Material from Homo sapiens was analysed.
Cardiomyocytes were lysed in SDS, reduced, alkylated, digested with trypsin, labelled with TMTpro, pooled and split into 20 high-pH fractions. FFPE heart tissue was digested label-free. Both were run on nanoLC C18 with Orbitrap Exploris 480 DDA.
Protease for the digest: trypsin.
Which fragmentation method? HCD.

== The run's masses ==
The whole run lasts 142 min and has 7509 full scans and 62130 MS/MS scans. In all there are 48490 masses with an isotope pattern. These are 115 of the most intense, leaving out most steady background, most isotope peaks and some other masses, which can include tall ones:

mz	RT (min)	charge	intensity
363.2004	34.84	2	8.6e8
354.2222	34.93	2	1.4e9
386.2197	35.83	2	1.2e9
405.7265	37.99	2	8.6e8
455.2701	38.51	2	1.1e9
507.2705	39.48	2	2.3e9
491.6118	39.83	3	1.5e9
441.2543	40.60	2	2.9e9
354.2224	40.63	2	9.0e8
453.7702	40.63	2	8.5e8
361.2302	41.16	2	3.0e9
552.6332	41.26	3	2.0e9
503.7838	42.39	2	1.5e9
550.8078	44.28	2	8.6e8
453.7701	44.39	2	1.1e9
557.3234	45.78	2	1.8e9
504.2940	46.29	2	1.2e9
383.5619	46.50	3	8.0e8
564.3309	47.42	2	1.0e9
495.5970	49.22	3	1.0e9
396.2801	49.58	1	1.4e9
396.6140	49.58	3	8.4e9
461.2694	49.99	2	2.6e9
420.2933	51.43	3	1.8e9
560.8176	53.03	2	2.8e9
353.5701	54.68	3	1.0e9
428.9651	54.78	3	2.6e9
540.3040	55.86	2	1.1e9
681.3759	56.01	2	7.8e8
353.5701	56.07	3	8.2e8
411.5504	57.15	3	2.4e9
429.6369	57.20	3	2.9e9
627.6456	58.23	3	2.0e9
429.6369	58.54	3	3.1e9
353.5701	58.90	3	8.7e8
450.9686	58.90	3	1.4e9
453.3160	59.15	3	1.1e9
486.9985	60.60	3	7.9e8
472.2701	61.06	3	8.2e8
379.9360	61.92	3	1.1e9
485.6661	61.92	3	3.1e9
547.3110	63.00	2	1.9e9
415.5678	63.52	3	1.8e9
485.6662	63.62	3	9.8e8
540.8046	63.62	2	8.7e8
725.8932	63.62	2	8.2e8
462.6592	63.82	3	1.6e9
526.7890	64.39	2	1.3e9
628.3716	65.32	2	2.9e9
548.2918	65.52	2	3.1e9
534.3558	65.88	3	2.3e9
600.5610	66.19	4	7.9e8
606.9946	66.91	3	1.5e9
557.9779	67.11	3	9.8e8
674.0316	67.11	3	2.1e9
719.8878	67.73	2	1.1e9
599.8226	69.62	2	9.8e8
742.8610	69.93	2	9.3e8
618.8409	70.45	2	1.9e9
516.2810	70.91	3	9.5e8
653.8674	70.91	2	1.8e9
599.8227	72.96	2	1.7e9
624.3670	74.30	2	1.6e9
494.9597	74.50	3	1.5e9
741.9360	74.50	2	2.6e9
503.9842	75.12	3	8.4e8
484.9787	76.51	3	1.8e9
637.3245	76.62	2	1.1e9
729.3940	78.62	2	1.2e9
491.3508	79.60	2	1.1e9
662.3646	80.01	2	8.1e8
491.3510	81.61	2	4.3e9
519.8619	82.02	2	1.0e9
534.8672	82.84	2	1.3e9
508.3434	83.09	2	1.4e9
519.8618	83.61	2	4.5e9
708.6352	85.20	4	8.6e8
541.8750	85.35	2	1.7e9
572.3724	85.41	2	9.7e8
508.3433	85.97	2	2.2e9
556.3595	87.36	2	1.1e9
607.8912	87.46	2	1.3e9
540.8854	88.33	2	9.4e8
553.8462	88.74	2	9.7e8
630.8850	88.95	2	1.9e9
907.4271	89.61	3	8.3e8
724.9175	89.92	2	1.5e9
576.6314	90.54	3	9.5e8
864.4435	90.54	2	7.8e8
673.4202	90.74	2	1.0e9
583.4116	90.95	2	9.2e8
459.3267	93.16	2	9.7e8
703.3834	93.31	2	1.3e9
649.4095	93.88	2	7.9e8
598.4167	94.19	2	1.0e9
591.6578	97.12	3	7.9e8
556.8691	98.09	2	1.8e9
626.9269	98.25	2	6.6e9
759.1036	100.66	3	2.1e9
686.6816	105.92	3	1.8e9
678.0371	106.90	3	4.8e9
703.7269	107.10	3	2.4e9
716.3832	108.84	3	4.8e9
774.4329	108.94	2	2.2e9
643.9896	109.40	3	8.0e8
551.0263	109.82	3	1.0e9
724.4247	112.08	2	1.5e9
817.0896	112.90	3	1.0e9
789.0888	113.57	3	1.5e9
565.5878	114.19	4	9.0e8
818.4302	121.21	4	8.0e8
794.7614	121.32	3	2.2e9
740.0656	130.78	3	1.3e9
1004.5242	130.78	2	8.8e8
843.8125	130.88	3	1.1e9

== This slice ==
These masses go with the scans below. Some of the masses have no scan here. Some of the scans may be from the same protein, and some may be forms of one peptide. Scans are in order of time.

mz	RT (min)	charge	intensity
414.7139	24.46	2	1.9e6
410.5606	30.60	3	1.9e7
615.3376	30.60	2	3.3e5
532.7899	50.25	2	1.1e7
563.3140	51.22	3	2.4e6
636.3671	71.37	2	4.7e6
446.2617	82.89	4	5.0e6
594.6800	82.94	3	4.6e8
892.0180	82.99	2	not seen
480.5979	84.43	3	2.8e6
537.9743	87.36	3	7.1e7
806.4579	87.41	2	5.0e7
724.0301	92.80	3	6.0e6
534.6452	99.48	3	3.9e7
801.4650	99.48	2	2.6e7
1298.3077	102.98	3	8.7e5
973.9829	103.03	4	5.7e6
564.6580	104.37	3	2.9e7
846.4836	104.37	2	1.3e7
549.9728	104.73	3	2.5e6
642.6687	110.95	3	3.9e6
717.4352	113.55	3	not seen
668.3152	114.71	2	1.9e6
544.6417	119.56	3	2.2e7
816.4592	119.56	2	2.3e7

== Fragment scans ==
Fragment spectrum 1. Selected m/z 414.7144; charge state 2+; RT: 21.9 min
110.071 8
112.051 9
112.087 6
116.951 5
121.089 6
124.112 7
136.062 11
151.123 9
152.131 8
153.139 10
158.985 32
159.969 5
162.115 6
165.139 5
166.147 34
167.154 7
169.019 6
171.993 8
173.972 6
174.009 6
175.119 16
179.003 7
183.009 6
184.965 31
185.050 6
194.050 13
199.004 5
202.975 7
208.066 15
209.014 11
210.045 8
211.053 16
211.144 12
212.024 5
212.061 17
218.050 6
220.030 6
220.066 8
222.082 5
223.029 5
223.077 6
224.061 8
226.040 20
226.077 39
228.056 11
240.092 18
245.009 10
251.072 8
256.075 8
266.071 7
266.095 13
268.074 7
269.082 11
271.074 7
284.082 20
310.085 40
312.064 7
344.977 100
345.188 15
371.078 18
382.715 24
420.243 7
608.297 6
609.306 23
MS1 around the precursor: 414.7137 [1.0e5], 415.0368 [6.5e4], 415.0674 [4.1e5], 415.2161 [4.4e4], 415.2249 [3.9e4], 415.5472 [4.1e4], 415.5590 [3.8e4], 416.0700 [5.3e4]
Putative IDs: no peptide assigned

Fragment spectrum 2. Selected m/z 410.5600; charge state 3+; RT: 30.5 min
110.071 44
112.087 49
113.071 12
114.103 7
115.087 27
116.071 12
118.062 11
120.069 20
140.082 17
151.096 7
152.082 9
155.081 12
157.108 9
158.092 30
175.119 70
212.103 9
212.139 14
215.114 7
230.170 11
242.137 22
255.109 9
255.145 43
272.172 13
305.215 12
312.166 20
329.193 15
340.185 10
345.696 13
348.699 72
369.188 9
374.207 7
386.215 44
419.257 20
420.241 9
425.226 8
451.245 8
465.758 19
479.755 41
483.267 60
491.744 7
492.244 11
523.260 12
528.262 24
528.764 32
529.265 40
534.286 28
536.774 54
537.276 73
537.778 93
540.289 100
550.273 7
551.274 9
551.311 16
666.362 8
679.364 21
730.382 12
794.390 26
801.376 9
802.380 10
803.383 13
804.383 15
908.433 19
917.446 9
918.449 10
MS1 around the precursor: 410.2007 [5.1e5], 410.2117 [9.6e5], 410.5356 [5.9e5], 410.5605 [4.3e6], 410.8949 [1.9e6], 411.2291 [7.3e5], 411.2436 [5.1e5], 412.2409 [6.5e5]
Putative IDs:
1) (+304.21)-NDRGPGGPR [high]
Interpreted peaks: 112.087: imm(R-NH3) | 155.081: internal-GP | 157.108: y(1)-H2O | 158.092: y(1)-NH3 | 175.119: y(1) | 212.103: internal-GPG | 242.137: y(5)++ | 255.145: y(2)-NH3 | 272.172: y(2) | 305.215: intact tag | 312.166: y(3)-NH3 | 329.193: y(3) | 340.185: y(7)-NH3++ | 345.696: b(3)++ | 348.699: y(7)++ | 369.188: y(4)-NH3 | 374.207: b(4)++ | 386.215: y(4) | 419.257: b(1) | 451.245: b(6)++ | 479.755: b(7)++ | 483.267: y(5) | 523.260: y(6)-NH3 | 534.286: b(2) | 540.289: y(6) | 679.364: y(7)-NH3 | 730.382: b(4)-NH3 | 794.390: y(8)-NH3

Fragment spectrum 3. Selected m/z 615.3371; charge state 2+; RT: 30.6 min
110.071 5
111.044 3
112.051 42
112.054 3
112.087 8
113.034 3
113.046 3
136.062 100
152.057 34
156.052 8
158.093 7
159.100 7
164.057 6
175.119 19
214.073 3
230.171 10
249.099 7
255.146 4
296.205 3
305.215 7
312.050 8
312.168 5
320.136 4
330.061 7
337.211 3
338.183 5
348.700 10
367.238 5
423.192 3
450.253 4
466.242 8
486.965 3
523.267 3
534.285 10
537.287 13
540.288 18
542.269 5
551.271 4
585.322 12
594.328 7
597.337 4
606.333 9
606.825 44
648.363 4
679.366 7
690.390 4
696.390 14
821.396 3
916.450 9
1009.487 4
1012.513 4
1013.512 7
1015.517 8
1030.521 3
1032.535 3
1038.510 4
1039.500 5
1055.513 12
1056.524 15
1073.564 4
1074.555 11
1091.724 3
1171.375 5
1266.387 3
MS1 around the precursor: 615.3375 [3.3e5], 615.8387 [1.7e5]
Same neutral mass as scan 2, in a different charge state and at about the same time. Shared peaks include that scan's b(2), y(1), y(6) and y(7)++.
Putative IDs:
1) (+304.21)-NDRGPGGPR [fairly high]
Interpreted peaks: 112.087: imm(R-NH3) | 158.093: y(1)-NH3 | 175.119: y(1) | 255.146: y(2)-NH3 | 305.215: intact tag | 312.168: y(3)-NH3 | 348.700: y(7)++ | 466.242: y(5)-NH3 | 523.267: y(6)-NH3 | 534.285: b(2) | 540.288: y(6) | 606.333: precursor-H2O++ | 606.825: precursor-NH3++ | 679.366: y(7)-NH3 | 690.390: b(3) | 696.390: y(7)

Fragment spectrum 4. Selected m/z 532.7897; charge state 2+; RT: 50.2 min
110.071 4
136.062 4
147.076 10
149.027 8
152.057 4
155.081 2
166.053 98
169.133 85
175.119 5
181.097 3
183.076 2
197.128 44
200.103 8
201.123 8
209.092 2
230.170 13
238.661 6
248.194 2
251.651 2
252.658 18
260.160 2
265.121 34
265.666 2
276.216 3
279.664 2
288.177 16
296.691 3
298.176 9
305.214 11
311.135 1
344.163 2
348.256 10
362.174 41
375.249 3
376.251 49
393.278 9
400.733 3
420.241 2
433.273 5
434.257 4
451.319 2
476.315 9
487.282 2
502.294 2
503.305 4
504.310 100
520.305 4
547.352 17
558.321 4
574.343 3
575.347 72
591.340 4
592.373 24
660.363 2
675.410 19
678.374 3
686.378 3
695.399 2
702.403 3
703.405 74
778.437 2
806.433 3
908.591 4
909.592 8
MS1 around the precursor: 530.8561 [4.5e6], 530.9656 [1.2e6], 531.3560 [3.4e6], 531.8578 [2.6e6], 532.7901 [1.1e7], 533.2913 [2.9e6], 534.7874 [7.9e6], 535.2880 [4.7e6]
Putative IDs:
1) (+304.21)-AQAQPVM(+15.99) [high]
Interpreted peaks: 166.053: y(1) | 169.133: internal-PV-CO | 197.128: internal-PV | 200.103: internal-QA | 201.123: y(2)-CH4SO | 265.121: y(2) | 298.176: y(3)-CH4SO | 305.214: intact tag | 344.163: y(3)-H2O | 348.256: a(1) | 362.174: y(3) | 376.251: b(1) | 476.315: a(2) | 487.282: b(2)-NH3 | 504.310: b(2) | 547.352: a(3) | 558.321: b(3)-NH3 | 575.347: b(3) | 675.410: a(4) | 686.378: b(4)-NH3 | 703.405: b(4)

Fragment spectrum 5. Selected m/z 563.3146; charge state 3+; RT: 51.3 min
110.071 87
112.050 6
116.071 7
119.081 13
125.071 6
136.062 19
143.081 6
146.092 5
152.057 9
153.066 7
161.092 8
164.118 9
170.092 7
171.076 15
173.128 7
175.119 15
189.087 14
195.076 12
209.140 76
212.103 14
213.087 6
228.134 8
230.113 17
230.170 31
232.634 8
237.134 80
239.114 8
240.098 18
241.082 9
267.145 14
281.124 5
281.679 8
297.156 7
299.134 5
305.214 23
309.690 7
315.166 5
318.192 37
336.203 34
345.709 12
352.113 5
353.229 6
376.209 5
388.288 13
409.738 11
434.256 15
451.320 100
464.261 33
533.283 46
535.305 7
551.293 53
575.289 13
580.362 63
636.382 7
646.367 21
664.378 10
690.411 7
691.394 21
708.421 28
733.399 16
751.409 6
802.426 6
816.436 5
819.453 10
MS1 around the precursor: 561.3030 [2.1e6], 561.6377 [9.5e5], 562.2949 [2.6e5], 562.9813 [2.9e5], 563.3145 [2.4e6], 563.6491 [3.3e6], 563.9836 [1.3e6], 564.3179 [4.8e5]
Putative IDs:
1) HVVQSISTQQEK(+304.21) [high]
Interpreted peaks: 110.071: imm(H) | 161.092: internal-ST-CO | 171.076: internal-ST-H2O | 189.087: internal-ST | 209.140: a(2) | 212.103: internal-TQ-H2O | 228.134: internal-VQ | 230.113: internal-TQ | 232.634: b(4)++ | 237.134: b(2) | 267.145: b(5)-H2O++ | 281.679: y(2)-H2O++ | 297.156: internal-VQS-H2O | 305.214: intact tag | 315.166: internal-VQS | 318.192: b(3)-H2O | 336.203: b(3) | 345.709: y(3)-H2O++ | 376.209: b(7)++ | 409.738: y(4)-H2O++ | 451.320: y(1) | 464.261: b(4) | 533.283: b(5)-H2O | 551.293: b(5) | 580.362: y(2) | 636.382: a(6) | 646.367: b(6)-H2O | 664.378: b(6) | 690.411: y(3)-H2O | 691.394: y(3)-NH3 | 708.421: y(3) | 733.399: b(7)-H2O | 751.409: b(7) | 819.453: y(4)-NH3

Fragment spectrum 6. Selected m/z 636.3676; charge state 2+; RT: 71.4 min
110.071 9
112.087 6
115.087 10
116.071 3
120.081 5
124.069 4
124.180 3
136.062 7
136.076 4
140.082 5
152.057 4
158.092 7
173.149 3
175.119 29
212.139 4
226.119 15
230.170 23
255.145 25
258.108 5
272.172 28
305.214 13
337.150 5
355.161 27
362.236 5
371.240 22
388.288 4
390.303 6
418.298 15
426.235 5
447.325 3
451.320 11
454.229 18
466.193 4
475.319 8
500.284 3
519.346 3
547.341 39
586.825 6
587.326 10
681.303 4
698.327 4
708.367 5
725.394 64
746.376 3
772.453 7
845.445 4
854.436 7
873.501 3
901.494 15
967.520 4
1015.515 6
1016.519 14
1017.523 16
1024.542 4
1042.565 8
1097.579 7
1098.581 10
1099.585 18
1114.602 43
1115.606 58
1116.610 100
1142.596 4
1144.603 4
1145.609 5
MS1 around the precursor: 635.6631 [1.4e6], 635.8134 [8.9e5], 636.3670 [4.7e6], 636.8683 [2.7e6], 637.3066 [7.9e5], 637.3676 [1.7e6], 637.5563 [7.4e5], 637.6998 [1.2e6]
Putative IDs:
1) (+304.21)-LEPQEVPR [high]
Interpreted peaks: 112.087: imm(R-NH3) | 158.092: y(1)-NH3 | 175.119: y(1) | 255.145: y(2)-NH3 | 272.172: y(2) | 305.214: intact tag | 337.150: internal-EPQ-H2O | 355.161: internal-EPQ | 371.240: y(3) | 390.303: a(1) | 418.298: b(1) | 454.229: internal-PQEV | 500.284: y(4) | 519.346: a(2) | 547.341: b(2) | 708.367: y(6)-NH3 | 725.394: y(6) | 772.453: b(4) | 854.436: y(7) | 873.501: a(5) | 901.494: b(5)

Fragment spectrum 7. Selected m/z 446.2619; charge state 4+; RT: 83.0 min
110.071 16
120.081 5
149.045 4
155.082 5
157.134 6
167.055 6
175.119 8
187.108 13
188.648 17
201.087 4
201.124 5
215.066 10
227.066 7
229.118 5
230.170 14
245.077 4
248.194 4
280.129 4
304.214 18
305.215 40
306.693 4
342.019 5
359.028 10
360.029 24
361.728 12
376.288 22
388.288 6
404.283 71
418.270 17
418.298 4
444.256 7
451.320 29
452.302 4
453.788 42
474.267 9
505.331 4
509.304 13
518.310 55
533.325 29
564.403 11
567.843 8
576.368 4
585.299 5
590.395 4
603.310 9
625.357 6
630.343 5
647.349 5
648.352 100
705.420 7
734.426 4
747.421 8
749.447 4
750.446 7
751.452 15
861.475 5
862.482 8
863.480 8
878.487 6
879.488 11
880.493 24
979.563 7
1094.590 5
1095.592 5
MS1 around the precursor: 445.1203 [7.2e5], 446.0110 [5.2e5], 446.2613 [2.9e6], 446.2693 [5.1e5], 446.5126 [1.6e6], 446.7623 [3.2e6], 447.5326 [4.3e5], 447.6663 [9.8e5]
Putative IDs:
1) (+304.21)-VEDVEALDRK(+304.21) [high]
Interpreted peaks: 201.087: internal-EA | 201.124: internal-VE-CO | 227.066: internal-ED-H2O | 229.118: internal-VE | 245.077: internal-ED | 304.214: y(2)++ | 305.215: intact tag | 361.728: y(3)++ | 376.288: a(1) | 404.283: b(1) | 418.270: y(4)++ | 451.320: y(1) | 453.788: y(5)++ | 505.331: a(2) | 509.304: y(6)-H2O++ | 518.310: y(6)++ | 533.325: b(2) | 567.843: y(7)++ | 590.395: y(2)-NH3 | 625.357: y(8)++ | 630.343: b(3)-H2O | 648.352: b(3) | 705.420: y(3)-NH3 | 747.421: b(4)

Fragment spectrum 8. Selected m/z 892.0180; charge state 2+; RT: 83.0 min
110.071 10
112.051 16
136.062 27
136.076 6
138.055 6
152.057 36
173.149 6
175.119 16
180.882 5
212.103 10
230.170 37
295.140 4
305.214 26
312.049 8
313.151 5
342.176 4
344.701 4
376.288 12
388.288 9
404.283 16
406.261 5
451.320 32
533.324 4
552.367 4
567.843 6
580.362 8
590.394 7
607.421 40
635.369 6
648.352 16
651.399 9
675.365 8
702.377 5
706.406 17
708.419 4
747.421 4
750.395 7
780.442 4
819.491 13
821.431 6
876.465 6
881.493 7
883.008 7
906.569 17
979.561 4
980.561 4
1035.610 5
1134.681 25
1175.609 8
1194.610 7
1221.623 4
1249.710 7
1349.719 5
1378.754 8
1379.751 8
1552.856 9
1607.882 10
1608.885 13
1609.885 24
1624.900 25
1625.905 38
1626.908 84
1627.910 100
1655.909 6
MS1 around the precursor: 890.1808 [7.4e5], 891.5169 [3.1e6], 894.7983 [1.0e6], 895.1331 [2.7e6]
Putative IDs:
1) (+304.21)-VEDVEALDRK(+304.21) via the M+1 peak [high]
Interpreted peaks: 305.214: intact tag | 376.288: a(1) | 404.283: b(1) | 451.320: y(1) | 533.324: b(2) | 567.843: y(7)++ | 590.394: y(2)-NH3 | 607.421: y(2) | 648.352: b(3) | 747.421: b(4) | 876.465: b(5) | 883.008: precursor-NH3++ | 906.569: y(5) | 1035.610: y(6) | 1134.681: y(7) | 1175.609: b(8) | 1249.710: y(8) | 1378.754: y(9) | 1379.751: y(9) 13C

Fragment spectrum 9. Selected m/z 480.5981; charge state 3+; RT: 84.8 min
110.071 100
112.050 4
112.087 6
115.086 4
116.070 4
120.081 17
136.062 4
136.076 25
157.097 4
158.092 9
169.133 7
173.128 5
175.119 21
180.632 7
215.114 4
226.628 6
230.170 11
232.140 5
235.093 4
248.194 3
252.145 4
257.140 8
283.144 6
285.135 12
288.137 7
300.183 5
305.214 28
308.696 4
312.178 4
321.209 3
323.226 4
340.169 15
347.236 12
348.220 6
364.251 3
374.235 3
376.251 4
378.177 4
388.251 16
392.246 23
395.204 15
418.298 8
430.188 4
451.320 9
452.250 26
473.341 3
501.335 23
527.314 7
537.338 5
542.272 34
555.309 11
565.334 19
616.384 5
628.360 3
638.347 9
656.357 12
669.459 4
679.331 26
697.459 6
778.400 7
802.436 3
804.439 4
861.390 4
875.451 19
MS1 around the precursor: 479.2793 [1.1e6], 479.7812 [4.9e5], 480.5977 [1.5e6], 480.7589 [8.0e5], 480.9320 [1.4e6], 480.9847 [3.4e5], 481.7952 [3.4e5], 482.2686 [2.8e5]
Putative IDs:
1) (+304.21)-M(+15.99)LPVHFYGR [high]
Interpreted peaks: 110.071: imm(H) | 112.087: imm(R-NH3) | 120.081: imm(F) | 136.076: imm(Y) | 158.092: y(1)-NH3 | 175.119: y(1) | 215.114: y(2)-NH3 | 232.140: y(2) | 257.140: internal-HF-CO | 285.135: internal-HF | 305.214: intact tag | 340.169: y(5)++ | 378.177: y(3)-NH3 | 395.204: y(3) | 452.250: b(1) | 501.335: b(2)-CH4SO | 537.338: a(2) | 542.272: y(4) | 565.334: b(2) | 679.331: y(5) | 697.459: b(4)-CH4SO | 778.400: y(6) | 875.451: y(7)

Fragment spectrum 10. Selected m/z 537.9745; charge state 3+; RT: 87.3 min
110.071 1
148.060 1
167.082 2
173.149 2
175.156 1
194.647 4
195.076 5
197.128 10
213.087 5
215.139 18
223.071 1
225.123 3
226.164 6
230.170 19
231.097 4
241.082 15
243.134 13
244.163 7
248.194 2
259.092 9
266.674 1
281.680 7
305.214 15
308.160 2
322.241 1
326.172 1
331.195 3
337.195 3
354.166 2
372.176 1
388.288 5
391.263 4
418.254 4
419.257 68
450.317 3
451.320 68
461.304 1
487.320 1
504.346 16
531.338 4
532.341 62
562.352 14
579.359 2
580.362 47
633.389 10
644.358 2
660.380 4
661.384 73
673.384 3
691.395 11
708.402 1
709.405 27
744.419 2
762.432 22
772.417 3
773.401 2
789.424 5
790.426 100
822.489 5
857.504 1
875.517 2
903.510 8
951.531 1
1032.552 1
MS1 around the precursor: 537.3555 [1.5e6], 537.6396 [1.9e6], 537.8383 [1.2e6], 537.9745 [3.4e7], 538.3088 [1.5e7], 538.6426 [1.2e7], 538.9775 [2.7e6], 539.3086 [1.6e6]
Putative IDs:
1) (+304.21)-NLEELEEK(+304.21) [high]
Interpreted peaks: 215.139: internal-LE-CO | 225.123: internal-LE-H2O | 226.164: y(1)++ | 231.097: internal-EE-CO | 241.082: internal-EE-H2O | 243.134: internal-LE | 259.092: internal-EE | 281.680: y(2)-H2O++ | 305.214: intact tag | 354.166: internal-LEE-H2O | 372.176: internal-LEE | 391.263: a(1) | 419.257: b(1) | 451.320: y(1) | 504.346: a(2) | 532.341: b(2) | 562.352: y(2)-H2O | 580.362: y(2) | 633.389: a(3) | 644.358: b(3)-NH3 | 661.384: b(3) | 691.395: y(3)-H2O | 709.405: y(3) | 762.432: a(4) | 772.417: b(4)-H2O | 773.401: b(4)-NH3 | 790.426: b(4) | 822.489: y(4) | 875.517: a(5) | 903.510: b(5) | 951.531: y(5) | 1032.552: b(6)

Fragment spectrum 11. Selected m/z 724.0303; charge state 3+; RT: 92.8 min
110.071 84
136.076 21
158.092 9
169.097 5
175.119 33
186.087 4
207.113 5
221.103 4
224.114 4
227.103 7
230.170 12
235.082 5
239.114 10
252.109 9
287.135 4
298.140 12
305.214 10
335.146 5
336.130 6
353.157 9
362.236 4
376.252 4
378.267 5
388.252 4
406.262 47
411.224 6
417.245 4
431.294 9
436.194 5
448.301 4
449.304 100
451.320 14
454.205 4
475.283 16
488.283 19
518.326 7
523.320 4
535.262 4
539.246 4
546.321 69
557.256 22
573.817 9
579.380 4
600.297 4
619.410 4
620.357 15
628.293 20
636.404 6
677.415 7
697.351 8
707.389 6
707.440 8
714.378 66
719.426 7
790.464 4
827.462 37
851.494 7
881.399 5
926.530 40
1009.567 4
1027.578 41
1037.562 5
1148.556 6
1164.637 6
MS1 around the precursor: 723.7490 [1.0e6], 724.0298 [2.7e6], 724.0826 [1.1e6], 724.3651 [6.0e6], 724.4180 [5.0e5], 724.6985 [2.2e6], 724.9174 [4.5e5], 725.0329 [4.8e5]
Putative IDs:
1) (+304.21)-TC(+47.98)AYTNHTVLPEALER [fairly high]
Interpreted peaks: 110.071: imm(H) | 136.076: imm(Y) | 158.092: y(1)-NH3 | 175.119: y(1) | 221.103: internal-HT-H2O | 224.114: internal-NH-CO | 227.103: internal-PE | 239.114: internal-HT | 252.109: internal-NH | 287.135: y(2)-NH3 | 298.140: internal-PEA | 305.214: intact tag | 335.146: internal-TNH-H2O | 353.157: internal-TNH | 378.267: a(1) | 406.262: b(1) | 411.224: internal-LPEA | 417.245: y(3) | 454.205: internal-TNHT | 488.283: y(4) | 539.246: b(2)-H2O | 557.256: b(2) | 573.817: y(10)-H2O++ | 600.297: a(3) | 628.293: b(3) | 697.351: y(6)-NH3 | 714.378: y(6) | 827.462: y(7) | 926.530: y(8) | 1009.567: y(9)-H2O | 1027.578: y(9) | 1164.637: y(10)

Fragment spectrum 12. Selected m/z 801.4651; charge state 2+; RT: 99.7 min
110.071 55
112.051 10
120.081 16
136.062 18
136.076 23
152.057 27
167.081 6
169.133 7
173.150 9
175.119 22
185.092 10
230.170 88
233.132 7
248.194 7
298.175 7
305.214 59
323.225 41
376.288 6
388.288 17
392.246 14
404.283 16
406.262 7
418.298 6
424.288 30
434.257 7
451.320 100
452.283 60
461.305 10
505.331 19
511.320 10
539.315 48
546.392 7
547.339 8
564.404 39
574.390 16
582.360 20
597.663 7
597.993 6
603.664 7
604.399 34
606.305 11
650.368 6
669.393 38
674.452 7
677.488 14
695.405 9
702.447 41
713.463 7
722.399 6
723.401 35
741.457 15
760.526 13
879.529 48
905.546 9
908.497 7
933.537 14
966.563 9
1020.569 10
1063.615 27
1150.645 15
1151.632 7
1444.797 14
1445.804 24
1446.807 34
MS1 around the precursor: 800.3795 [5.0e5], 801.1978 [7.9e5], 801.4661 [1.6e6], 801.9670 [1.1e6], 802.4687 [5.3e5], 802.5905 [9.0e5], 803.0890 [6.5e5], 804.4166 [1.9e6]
Putative IDs:
1) (+304.21)-FSPSPLSMK(+304.21) [high]
Interpreted peaks: 120.081: imm(F) | 298.175: internal-SPL | 305.214: intact tag | 424.288: a(1) | 451.320: y(1) | 452.283: b(1) | 511.320: a(2) | 539.315: b(2) | 582.360: y(2) | 669.393: y(3) | 695.405: a(4) | 723.401: b(4) | 879.529: y(5) | 905.546: a(6) | 933.537: b(6) | 966.563: y(6) | 1020.569: b(7) | 1063.615: y(7) | 1150.645: y(8)

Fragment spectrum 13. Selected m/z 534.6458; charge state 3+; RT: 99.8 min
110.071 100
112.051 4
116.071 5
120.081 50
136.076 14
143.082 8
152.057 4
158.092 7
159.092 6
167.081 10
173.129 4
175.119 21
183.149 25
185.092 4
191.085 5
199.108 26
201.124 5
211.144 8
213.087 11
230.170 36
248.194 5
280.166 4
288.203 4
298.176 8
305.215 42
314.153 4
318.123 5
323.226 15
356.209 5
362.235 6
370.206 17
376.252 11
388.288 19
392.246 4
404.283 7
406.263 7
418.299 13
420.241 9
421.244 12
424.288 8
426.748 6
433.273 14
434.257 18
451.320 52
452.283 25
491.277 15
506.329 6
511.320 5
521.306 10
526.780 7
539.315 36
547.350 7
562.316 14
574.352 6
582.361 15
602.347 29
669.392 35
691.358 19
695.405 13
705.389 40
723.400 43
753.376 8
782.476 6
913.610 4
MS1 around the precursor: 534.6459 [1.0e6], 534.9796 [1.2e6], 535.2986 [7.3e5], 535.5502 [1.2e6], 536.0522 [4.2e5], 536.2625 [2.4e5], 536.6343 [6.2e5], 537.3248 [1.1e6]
Same neutral mass as scan 12, at another charge and at about the same time. The peaks in common include that scan's b(1), b(2), b(4), y(1), y(2) and y(3).
Putative IDs:
1) (+304.21)-FSPSPLSMK(+304.21) [high]
Interpreted peaks: 120.081: imm(F) | 280.166: internal-SPL-H2O | 298.176: internal-SPL | 305.215: intact tag | 424.288: a(1) | 451.320: y(1) | 452.283: b(1) | 511.320: a(2) | 521.306: b(2)-H2O | 539.315: b(2) | 582.361: y(2) | 669.392: y(3) | 695.405: a(4) | 705.389: b(4)-H2O | 723.400: b(4) | 782.476: y(4)

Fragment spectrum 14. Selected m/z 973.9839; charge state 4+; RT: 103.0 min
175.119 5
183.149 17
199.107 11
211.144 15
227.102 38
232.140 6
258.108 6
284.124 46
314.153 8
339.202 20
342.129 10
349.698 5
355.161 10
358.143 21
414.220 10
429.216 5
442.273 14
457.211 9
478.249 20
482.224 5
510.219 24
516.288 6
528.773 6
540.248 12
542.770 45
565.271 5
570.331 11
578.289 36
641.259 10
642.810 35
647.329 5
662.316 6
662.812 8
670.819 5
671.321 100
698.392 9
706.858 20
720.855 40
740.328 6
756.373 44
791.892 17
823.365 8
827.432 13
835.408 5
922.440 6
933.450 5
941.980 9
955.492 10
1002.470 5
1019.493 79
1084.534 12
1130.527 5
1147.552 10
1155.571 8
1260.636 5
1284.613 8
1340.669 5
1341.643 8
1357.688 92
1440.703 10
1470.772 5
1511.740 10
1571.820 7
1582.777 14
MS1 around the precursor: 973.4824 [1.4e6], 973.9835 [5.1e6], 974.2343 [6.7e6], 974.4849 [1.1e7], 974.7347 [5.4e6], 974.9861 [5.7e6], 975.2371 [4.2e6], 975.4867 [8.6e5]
Putative IDs:
1) (+304.21)-HQQEQEAEGVAAPADPEMVTLPLQPSSTMGQVGR [high]
Interpreted peaks: 175.119: y(1) | 183.149: internal-LP-CO | 199.107: internal-PE-CO | 211.144: internal-LP | 227.102: internal-PE | 232.140: y(2) | 258.108: internal-QE | 284.124: internal-PAD | 339.202: internal-PLQ | 342.129: internal-DPE | 349.698: b(3)++ | 355.161: internal-APAD | 358.143: internal-PEM | 414.220: b(4)++ | 442.273: b(1) | 457.211: internal-PEMV | 478.249: b(5)++ | 510.219: internal-PADPE | 516.288: y(5) | 542.770: b(6)++ | 565.271: y(11)-H2O++ | 570.331: b(2) | 578.289: b(7)++ | 641.259: internal-PADPEM | 642.810: b(8)++ | 647.329: y(6) | 662.316: b(9)-H2O++ | 662.812: b(9)-NH3++ | 671.321: b(9)++ | 698.392: b(3) | 720.855: b(10)++ | 756.373: b(11)++ | 791.892: b(12)++ | 827.432: b(4) | 835.408: y(8) | 922.440: y(9) | 933.450: b(15)++ | 955.492: b(5) | 1002.470: y(10)-NH3 | 1019.493: y(10) | 1084.534: b(6) | 1130.527: y(11)-NH3 | 1147.552: y(11) | 1155.571: b(7) | 1260.636: y(12) | 1284.613: b(8) | 1340.669: y(13)-NH3 | 1341.643: b(9) | 1357.688: y(13) | 1440.703: b(10) | 1470.772: y(14) | 1511.740: b(11) | 1571.820: y(15) | 1582.777: b(12)

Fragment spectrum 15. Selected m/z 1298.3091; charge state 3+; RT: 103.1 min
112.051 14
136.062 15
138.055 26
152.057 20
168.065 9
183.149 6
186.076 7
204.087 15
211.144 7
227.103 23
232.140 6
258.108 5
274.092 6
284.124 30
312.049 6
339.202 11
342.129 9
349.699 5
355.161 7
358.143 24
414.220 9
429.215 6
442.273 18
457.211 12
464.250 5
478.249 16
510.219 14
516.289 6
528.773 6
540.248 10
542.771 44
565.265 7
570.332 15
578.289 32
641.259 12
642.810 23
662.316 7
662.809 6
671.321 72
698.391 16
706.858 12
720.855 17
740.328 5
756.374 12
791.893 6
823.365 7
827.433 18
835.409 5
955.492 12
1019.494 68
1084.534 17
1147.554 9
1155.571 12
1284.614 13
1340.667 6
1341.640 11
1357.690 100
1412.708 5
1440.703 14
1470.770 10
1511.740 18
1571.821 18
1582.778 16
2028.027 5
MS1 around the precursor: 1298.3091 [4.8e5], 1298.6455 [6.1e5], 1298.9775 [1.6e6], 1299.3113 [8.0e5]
Same neutral mass as scan 14, in a different charge state and at about the same time. Shared peaks include that scan's y(2), y(5), y(8), y(10), y(11), y(13), y(14) and y(15).
Putative IDs:
1) (+304.21)-HQQEQEAEGVAAPADPEMVTLPLQPSSTMGQVGR [high]
Interpreted peaks: 183.149: internal-LP-CO | 211.144: internal-LP | 227.103: internal-PE | 232.140: y(2) | 258.108: internal-QE | 284.124: internal-PAD | 339.202: internal-PLQ | 342.129: internal-DPE | 349.699: b(3)++ | 355.161: internal-APAD | 358.143: internal-PEM | 414.220: b(4)++ | 442.273: b(1) | 457.211: internal-PEMV | 478.249: b(5)++ | 510.219: internal-PADPE | 516.289: y(5) | 542.771: b(6)++ | 570.332: b(2) | 578.289: b(7)++ | 641.259: internal-PADPEM | 642.810: b(8)++ | 662.316: b(9)-H2O++ | 662.809: b(9)-NH3++ | 671.321: b(9)++ | 698.391: b(3) | 720.855: b(10)++ | 756.374: b(11)++ | 791.893: b(12)++ | 827.433: b(4) | 835.409: y(8) | 955.492: b(5) | 1019.494: y(10) | 1084.534: b(6) | 1147.554: y(11) | 1155.571: b(7) | 1284.614: b(8) | 1340.667: y(13)-NH3 | 1341.640: b(9) | 1357.690: y(13) | 1412.708: a(10) | 1440.703: b(10) | 1470.770: y(14) | 1511.740: b(11) | 1571.821: y(15) | 1582.778: b(12) | 2028.027: y(19)

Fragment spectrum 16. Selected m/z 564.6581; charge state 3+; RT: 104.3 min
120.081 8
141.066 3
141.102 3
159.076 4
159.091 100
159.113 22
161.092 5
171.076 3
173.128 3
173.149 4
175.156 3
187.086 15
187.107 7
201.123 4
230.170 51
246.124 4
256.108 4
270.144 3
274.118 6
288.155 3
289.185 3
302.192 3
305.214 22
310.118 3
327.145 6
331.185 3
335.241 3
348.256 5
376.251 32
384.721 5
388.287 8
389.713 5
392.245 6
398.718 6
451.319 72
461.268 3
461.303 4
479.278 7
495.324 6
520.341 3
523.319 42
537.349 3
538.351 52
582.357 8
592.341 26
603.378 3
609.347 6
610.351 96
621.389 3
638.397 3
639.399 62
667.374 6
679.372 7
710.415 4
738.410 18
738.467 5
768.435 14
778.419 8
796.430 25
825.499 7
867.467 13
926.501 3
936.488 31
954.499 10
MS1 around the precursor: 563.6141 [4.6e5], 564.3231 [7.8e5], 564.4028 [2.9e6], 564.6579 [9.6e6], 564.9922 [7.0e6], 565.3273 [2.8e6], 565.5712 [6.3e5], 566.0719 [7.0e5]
Putative IDs:
1) (+304.21)-AFSWASVTSK(+304.21) [high]
Interpreted peaks: 120.081: imm(F) | 141.066: internal-AS-H2O | 159.076: internal-AS | 159.091: imm(W) | 159.113: internal-SV-CO | 173.128: internal-VT-CO | 187.107: internal-SV | 201.123: internal-VT | 246.124: internal-SW-CO | 256.108: internal-SW-H2O | 270.144: internal-SVT-H2O | 274.118: internal-SW | 288.155: internal-SVT | 305.214: intact tag | 348.256: a(1) | 376.251: b(1) | 451.319: y(1) | 495.324: a(2) | 520.341: y(2)-H2O | 523.319: b(2) | 538.351: y(2) | 582.357: a(3) | 592.341: b(3)-H2O | 610.351: b(3) | 621.389: y(3)-H2O | 639.399: y(3) | 738.467: y(4) | 768.435: a(4) | 778.419: b(4)-H2O | 796.430: b(4) | 825.499: y(5) | 867.467: b(5) | 926.501: a(6) | 936.488: b(6)-H2O | 954.499: b(6)

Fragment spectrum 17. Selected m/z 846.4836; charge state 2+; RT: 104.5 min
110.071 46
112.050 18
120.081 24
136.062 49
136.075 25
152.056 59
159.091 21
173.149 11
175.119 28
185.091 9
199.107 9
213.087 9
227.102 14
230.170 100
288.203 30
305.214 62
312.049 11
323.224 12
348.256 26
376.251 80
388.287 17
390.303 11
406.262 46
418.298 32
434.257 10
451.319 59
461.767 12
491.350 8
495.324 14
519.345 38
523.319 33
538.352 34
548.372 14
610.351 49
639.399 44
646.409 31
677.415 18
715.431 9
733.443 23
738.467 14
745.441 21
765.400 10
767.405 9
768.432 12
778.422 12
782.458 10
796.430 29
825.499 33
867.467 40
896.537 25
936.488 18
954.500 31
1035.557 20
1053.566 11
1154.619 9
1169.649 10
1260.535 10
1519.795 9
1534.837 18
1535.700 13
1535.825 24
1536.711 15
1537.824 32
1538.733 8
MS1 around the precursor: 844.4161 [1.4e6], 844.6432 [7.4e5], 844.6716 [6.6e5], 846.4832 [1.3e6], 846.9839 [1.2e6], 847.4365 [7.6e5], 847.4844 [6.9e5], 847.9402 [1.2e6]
Same neutral mass as scan 16, at another charge and at about the same time. Shared peaks include scan 16's b(4), b(5), b(6), y(1), y(2), y(3), y(4) and y(5).
Putative IDs:
1) (+304.21)-AFSWASVTSK(+304.21) [high]
Interpreted peaks: 120.081: imm(F) | 159.091: imm(W) | 305.214: intact tag | 348.256: a(1) | 376.251: b(1) | 451.319: y(1) | 495.324: a(2) | 523.319: b(2) | 538.352: y(2) | 610.351: b(3) | 639.399: y(3) | 738.467: y(4) | 768.432: a(4) | 778.422: b(4)-H2O | 796.430: b(4) | 825.499: y(5) | 867.467: b(5) | 896.537: y(6) | 936.488: b(6)-H2O | 954.500: b(6) | 1035.557: b(7)-H2O | 1053.566: b(7) | 1154.619: b(8) | 1169.649: y(8)

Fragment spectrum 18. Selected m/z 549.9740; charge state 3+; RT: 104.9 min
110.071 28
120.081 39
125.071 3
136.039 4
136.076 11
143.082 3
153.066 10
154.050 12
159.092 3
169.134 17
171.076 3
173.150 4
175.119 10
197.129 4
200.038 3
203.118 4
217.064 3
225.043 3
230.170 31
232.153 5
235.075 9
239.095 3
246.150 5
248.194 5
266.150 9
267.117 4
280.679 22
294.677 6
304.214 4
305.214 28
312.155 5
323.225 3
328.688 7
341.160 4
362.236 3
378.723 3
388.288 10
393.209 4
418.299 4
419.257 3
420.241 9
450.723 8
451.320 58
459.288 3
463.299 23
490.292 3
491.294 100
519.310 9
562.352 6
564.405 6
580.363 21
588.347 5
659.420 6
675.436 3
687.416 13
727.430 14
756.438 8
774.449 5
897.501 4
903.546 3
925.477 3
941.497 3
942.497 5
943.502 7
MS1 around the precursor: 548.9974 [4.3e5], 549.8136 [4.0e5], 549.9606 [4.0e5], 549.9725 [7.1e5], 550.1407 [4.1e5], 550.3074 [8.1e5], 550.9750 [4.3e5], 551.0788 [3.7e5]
Putative IDs:
1) (+304.21)-WPVSM(+15.99)FEK(+304.21) [high]
Interpreted peaks: 120.081: imm(F) | 159.092: imm(W) | 169.134: internal-PV-CO | 197.129: internal-PV | 217.064: internal-SM(+15.99)-H2O | 235.075: internal-SM(+15.99) | 305.214: intact tag | 451.320: y(1) | 463.299: a(1) | 491.294: b(1) | 562.352: y(2)-H2O | 580.363: y(2) | 588.347: b(2) | 659.420: a(3) | 687.416: b(3) | 727.430: y(3) | 756.438: b(4)-H2O | 774.449: b(4) | 897.501: y(5)-CH4SO

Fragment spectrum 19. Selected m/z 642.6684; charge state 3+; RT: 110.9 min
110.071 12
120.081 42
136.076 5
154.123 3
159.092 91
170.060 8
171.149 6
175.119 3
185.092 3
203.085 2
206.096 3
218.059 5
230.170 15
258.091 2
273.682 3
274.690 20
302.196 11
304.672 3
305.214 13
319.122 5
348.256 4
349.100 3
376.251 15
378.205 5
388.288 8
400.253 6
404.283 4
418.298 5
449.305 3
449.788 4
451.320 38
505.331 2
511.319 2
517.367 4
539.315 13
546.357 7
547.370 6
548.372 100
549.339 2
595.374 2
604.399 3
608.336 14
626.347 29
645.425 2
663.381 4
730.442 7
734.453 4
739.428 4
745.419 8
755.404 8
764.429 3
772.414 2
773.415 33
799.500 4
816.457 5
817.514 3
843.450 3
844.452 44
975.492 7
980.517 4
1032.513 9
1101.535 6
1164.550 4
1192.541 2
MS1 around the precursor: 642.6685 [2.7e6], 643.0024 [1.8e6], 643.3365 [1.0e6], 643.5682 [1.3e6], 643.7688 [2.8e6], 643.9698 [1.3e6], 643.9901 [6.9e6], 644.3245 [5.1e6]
Putative IDs:
1) (+304.21)-AYSFAMGC(+57.02)WPK(+304.21) [high]
Interpreted peaks: 120.081: imm(F) | 136.076: imm(Y) | 159.092: imm(W) | 203.085: internal-AM | 218.059: internal-GC(+57.02) | 274.690: y(2)++ | 305.214: intact tag | 348.256: a(1) | 349.100: internal-MGC(+57.02) | 376.251: b(1) | 451.320: y(1) | 511.319: a(2) | 539.315: b(2) | 548.372: y(2) | 608.336: b(3)-H2O | 626.347: b(3) | 734.453: y(3) | 745.419: a(4) | 755.404: b(4)-H2O | 773.415: b(4) | 816.457: a(5) | 844.452: b(5) | 975.492: b(6) | 1032.513: b(7) | 1164.550: a(8) | 1192.541: b(8)

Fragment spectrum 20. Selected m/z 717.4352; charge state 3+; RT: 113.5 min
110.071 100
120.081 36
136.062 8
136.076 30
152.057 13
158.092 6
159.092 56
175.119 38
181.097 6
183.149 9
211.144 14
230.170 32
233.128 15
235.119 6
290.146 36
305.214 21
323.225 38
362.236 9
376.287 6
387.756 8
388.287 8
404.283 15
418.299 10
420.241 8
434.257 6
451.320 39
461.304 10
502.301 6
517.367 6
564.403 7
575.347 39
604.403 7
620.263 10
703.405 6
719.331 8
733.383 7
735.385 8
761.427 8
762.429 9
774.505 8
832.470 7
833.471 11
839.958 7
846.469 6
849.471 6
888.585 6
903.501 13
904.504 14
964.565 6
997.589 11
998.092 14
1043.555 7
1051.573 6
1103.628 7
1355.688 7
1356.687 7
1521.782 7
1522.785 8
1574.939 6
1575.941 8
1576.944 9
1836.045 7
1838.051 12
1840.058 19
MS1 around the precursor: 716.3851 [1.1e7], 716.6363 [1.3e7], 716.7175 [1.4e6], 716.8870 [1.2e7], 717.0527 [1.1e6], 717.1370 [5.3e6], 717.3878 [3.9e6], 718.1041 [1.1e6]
Putative IDs:
1) (+304.21)-DGGAQLLFRPLLNK(+304.21) [low]
Interpreted peaks: 120.081: imm(F) | 305.214: intact tag | 387.756: y(4)-NH3++ | 420.241: b(1) | 451.320: y(1) | 733.383: b(5) | 774.505: y(4)-NH3 | 846.469: b(6) | 888.585: y(5)

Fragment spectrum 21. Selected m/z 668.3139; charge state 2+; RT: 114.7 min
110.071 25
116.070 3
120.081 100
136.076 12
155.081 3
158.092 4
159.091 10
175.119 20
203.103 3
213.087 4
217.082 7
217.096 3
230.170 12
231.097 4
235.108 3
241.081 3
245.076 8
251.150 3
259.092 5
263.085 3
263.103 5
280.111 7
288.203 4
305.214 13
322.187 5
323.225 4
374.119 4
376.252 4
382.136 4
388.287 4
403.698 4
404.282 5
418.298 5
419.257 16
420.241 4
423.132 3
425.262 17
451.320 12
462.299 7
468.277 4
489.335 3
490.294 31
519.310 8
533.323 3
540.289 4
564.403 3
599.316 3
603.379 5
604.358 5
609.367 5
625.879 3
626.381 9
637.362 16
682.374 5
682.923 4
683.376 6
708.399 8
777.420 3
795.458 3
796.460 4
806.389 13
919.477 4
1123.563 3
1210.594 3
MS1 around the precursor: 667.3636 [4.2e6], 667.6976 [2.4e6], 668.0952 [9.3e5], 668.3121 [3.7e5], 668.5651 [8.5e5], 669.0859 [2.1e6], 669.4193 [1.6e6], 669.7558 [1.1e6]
Putative IDs: unidentified
Part of the spectrum fits: (+304.21)-NAFAC(+57.02)FDEEASGFIHEDHLR (4+, m/z 668.06): 175.119: y(1) | 288.203: y(2) | 425.262: y(3) | 490.294: b(2) | 540.289: y(4) | 637.362: b(3) | 708.399: b(4) | 806.389: y(6) | 919.477: y(7) | 1123.563: y(9) | 1210.594: y(10)

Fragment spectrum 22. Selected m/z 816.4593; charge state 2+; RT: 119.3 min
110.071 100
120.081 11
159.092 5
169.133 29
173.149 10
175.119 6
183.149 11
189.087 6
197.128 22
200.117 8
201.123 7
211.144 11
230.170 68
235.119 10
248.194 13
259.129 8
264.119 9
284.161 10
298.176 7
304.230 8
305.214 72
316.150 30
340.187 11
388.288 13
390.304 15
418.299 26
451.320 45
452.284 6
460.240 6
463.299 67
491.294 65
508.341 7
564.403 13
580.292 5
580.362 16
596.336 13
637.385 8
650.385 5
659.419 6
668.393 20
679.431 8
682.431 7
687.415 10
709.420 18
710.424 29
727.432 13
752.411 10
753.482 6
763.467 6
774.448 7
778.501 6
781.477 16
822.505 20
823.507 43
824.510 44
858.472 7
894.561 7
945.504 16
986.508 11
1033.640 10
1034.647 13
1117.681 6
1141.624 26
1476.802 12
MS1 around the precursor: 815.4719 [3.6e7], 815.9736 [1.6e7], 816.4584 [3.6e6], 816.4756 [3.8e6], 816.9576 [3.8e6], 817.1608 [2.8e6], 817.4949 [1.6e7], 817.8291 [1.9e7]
Relative to scan 18, this peptide measures about 16.00 Da lighter. Recurring here: scan 18's b(1), b(3), b(4), y(1), y(2) and y(3).
Putative IDs:
1) (+304.21)-WPVSMFEK(+304.21) [high]
Interpreted peaks: 120.081: imm(F) | 159.092: imm(W) | 284.161: internal-PVS | 305.214: intact tag | 451.320: y(1) | 463.299: a(1) | 491.294: b(1) | 580.362: y(2) | 659.419: a(3) | 687.415: b(3) | 709.420: y(3)-H2O | 727.432: y(3) | 774.448: b(4) | 858.472: y(4) | 945.504: y(5) | 1141.624: y(7)
Likely interfering peptide: (+304.21)-FGSLLPIHPVTSG (2+, m/z 814.97): 264.119: y(3) | 460.240: y(5) | 596.336: b(3) | 822.505: b(5)

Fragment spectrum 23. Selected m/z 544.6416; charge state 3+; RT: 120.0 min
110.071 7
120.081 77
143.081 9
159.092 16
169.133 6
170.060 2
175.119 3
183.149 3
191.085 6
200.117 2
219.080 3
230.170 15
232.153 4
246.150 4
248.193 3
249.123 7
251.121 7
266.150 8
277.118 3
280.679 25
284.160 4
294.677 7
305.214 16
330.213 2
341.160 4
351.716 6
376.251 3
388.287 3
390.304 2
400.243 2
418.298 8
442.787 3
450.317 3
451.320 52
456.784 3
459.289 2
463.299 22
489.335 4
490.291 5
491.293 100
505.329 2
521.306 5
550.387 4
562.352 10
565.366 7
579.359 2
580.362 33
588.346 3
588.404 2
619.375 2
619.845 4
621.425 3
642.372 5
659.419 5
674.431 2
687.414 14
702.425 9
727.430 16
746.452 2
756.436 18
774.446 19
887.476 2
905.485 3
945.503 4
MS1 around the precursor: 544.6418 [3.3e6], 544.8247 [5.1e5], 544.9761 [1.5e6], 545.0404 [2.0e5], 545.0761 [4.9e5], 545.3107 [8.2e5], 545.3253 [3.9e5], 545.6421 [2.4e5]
The same neutral mass as scan 22, at another charge. The peaks in common include that scan's b(1), b(3), b(4), y(1), y(2), y(3) and y(5).
Putative IDs:
1) (+304.21)-WPVSMFEK(+304.21) [high]
Interpreted peaks: 120.081: imm(F) | 159.092: imm(W) | 191.085: internal-SM-CO | 219.080: internal-SM | 249.123: internal-FE-CO | 266.150: internal-PVS-H2O | 277.118: internal-FE | 284.160: internal-PVS | 305.214: intact tag | 451.320: y(1) | 463.299: a(1) | 491.293: b(1) | 562.352: y(2)-H2O | 580.362: y(2) | 588.346: b(2) | 659.419: a(3) | 687.414: b(3) | 727.430: y(3) | 746.452: a(4) | 756.436: b(4)-H2O | 774.446: b(4) | 887.476: b(5)-H2O | 905.485: b(5) | 945.503: y(5)

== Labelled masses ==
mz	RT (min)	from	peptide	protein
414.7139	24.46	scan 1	unknown	-
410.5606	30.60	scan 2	(+304.21)-NDRGPGGPR	G3BP2
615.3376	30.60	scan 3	(+304.21)-NDRGPGGPR	G3BP2
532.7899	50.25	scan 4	(+304.21)-AQAQPVM(+15.99)	ATP5PB
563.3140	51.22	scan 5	HVVQSISTQQEK(+304.21)	ATP5PB
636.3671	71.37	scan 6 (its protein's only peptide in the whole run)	(+304.21)-LEPQEVPR	NFKBIA (rests on one peptide)
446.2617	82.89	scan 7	(+304.21)-VEDVEALDRK(+304.21)	PYGB
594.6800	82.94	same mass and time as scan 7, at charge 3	(+304.21)-VEDVEALDRK(+304.21)	PYGB
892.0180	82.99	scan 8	(+304.21)-VEDVEALDRK(+304.21) via the M+1 peak	PYGB
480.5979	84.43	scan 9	(+304.21)-M(+15.99)LPVHFYGR	PYGB
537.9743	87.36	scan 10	(+304.21)-NLEELEEK(+304.21)	G3BP2
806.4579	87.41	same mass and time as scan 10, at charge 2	(+304.21)-NLEELEEK(+304.21)	G3BP2
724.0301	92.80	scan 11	(+304.21)-TC(+47.98)AYTNHTVLPEALER	PYGB (or a close relative)
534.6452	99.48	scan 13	(+304.21)-FSPSPLSMK(+304.21)	PDK1 (or a close relative)
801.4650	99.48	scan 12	(+304.21)-FSPSPLSMK(+304.21)	PDK1 (or a close relative)
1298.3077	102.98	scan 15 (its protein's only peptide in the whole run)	(+304.21)-HQQEQEAEGVAAPADPEMVTLPLQPSSTMGQVGR	BAK1 (rests on one peptide)
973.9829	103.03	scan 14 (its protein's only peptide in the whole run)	(+304.21)-HQQEQEAEGVAAPADPEMVTLPLQPSSTMGQVGR	BAK1 (rests on one peptide)
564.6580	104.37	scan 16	(+304.21)-AFSWASVTSK(+304.21)	G3BP2
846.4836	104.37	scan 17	(+304.21)-AFSWASVTSK(+304.21)	G3BP2
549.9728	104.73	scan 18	(+304.21)-WPVSM(+15.99)FEK(+304.21)	PYGB
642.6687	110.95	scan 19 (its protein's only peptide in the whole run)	(+304.21)-AYSFAMGC(+57.02)WPK(+304.21)	ERI3 (rests on one peptide)
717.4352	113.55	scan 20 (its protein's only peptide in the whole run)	(+304.21)-DGGAQLLFRPLLNK(+304.21) (uncertain)	ANO10, if the peptide is right (rests on one peptide)
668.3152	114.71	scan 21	unknown	-
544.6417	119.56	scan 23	(+304.21)-WPVSMFEK(+304.21)	PYGB
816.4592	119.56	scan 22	(+304.21)-WPVSMFEK(+304.21)	PYGB

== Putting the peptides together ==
- Scans 2, 3, 10, 16 and 17: 3 peptides of Ras GTPase-activating protein-binding protein 2 (G3BP2, Q9UN86). These scans cover residues 217-224, 243-252 and 430-438 of its 482 residues.
- Scans 4 and 5: 2 peptides of ATP synthase peripheral stalk subunit b, mitochondrial (ATP5PB, P24539). These scans cover residues 222-233 and 250-256 of its 256 residues.
- Scans 7, 8, 9, 11, 18, 22 and 23: 4 peptides of Glycogen phosphorylase, brain form (PYGB, P11216). These scans cover residues 198-206, 372-395 and 716-725 of its 843 residues. 1 of the peptides could also come from a close relative.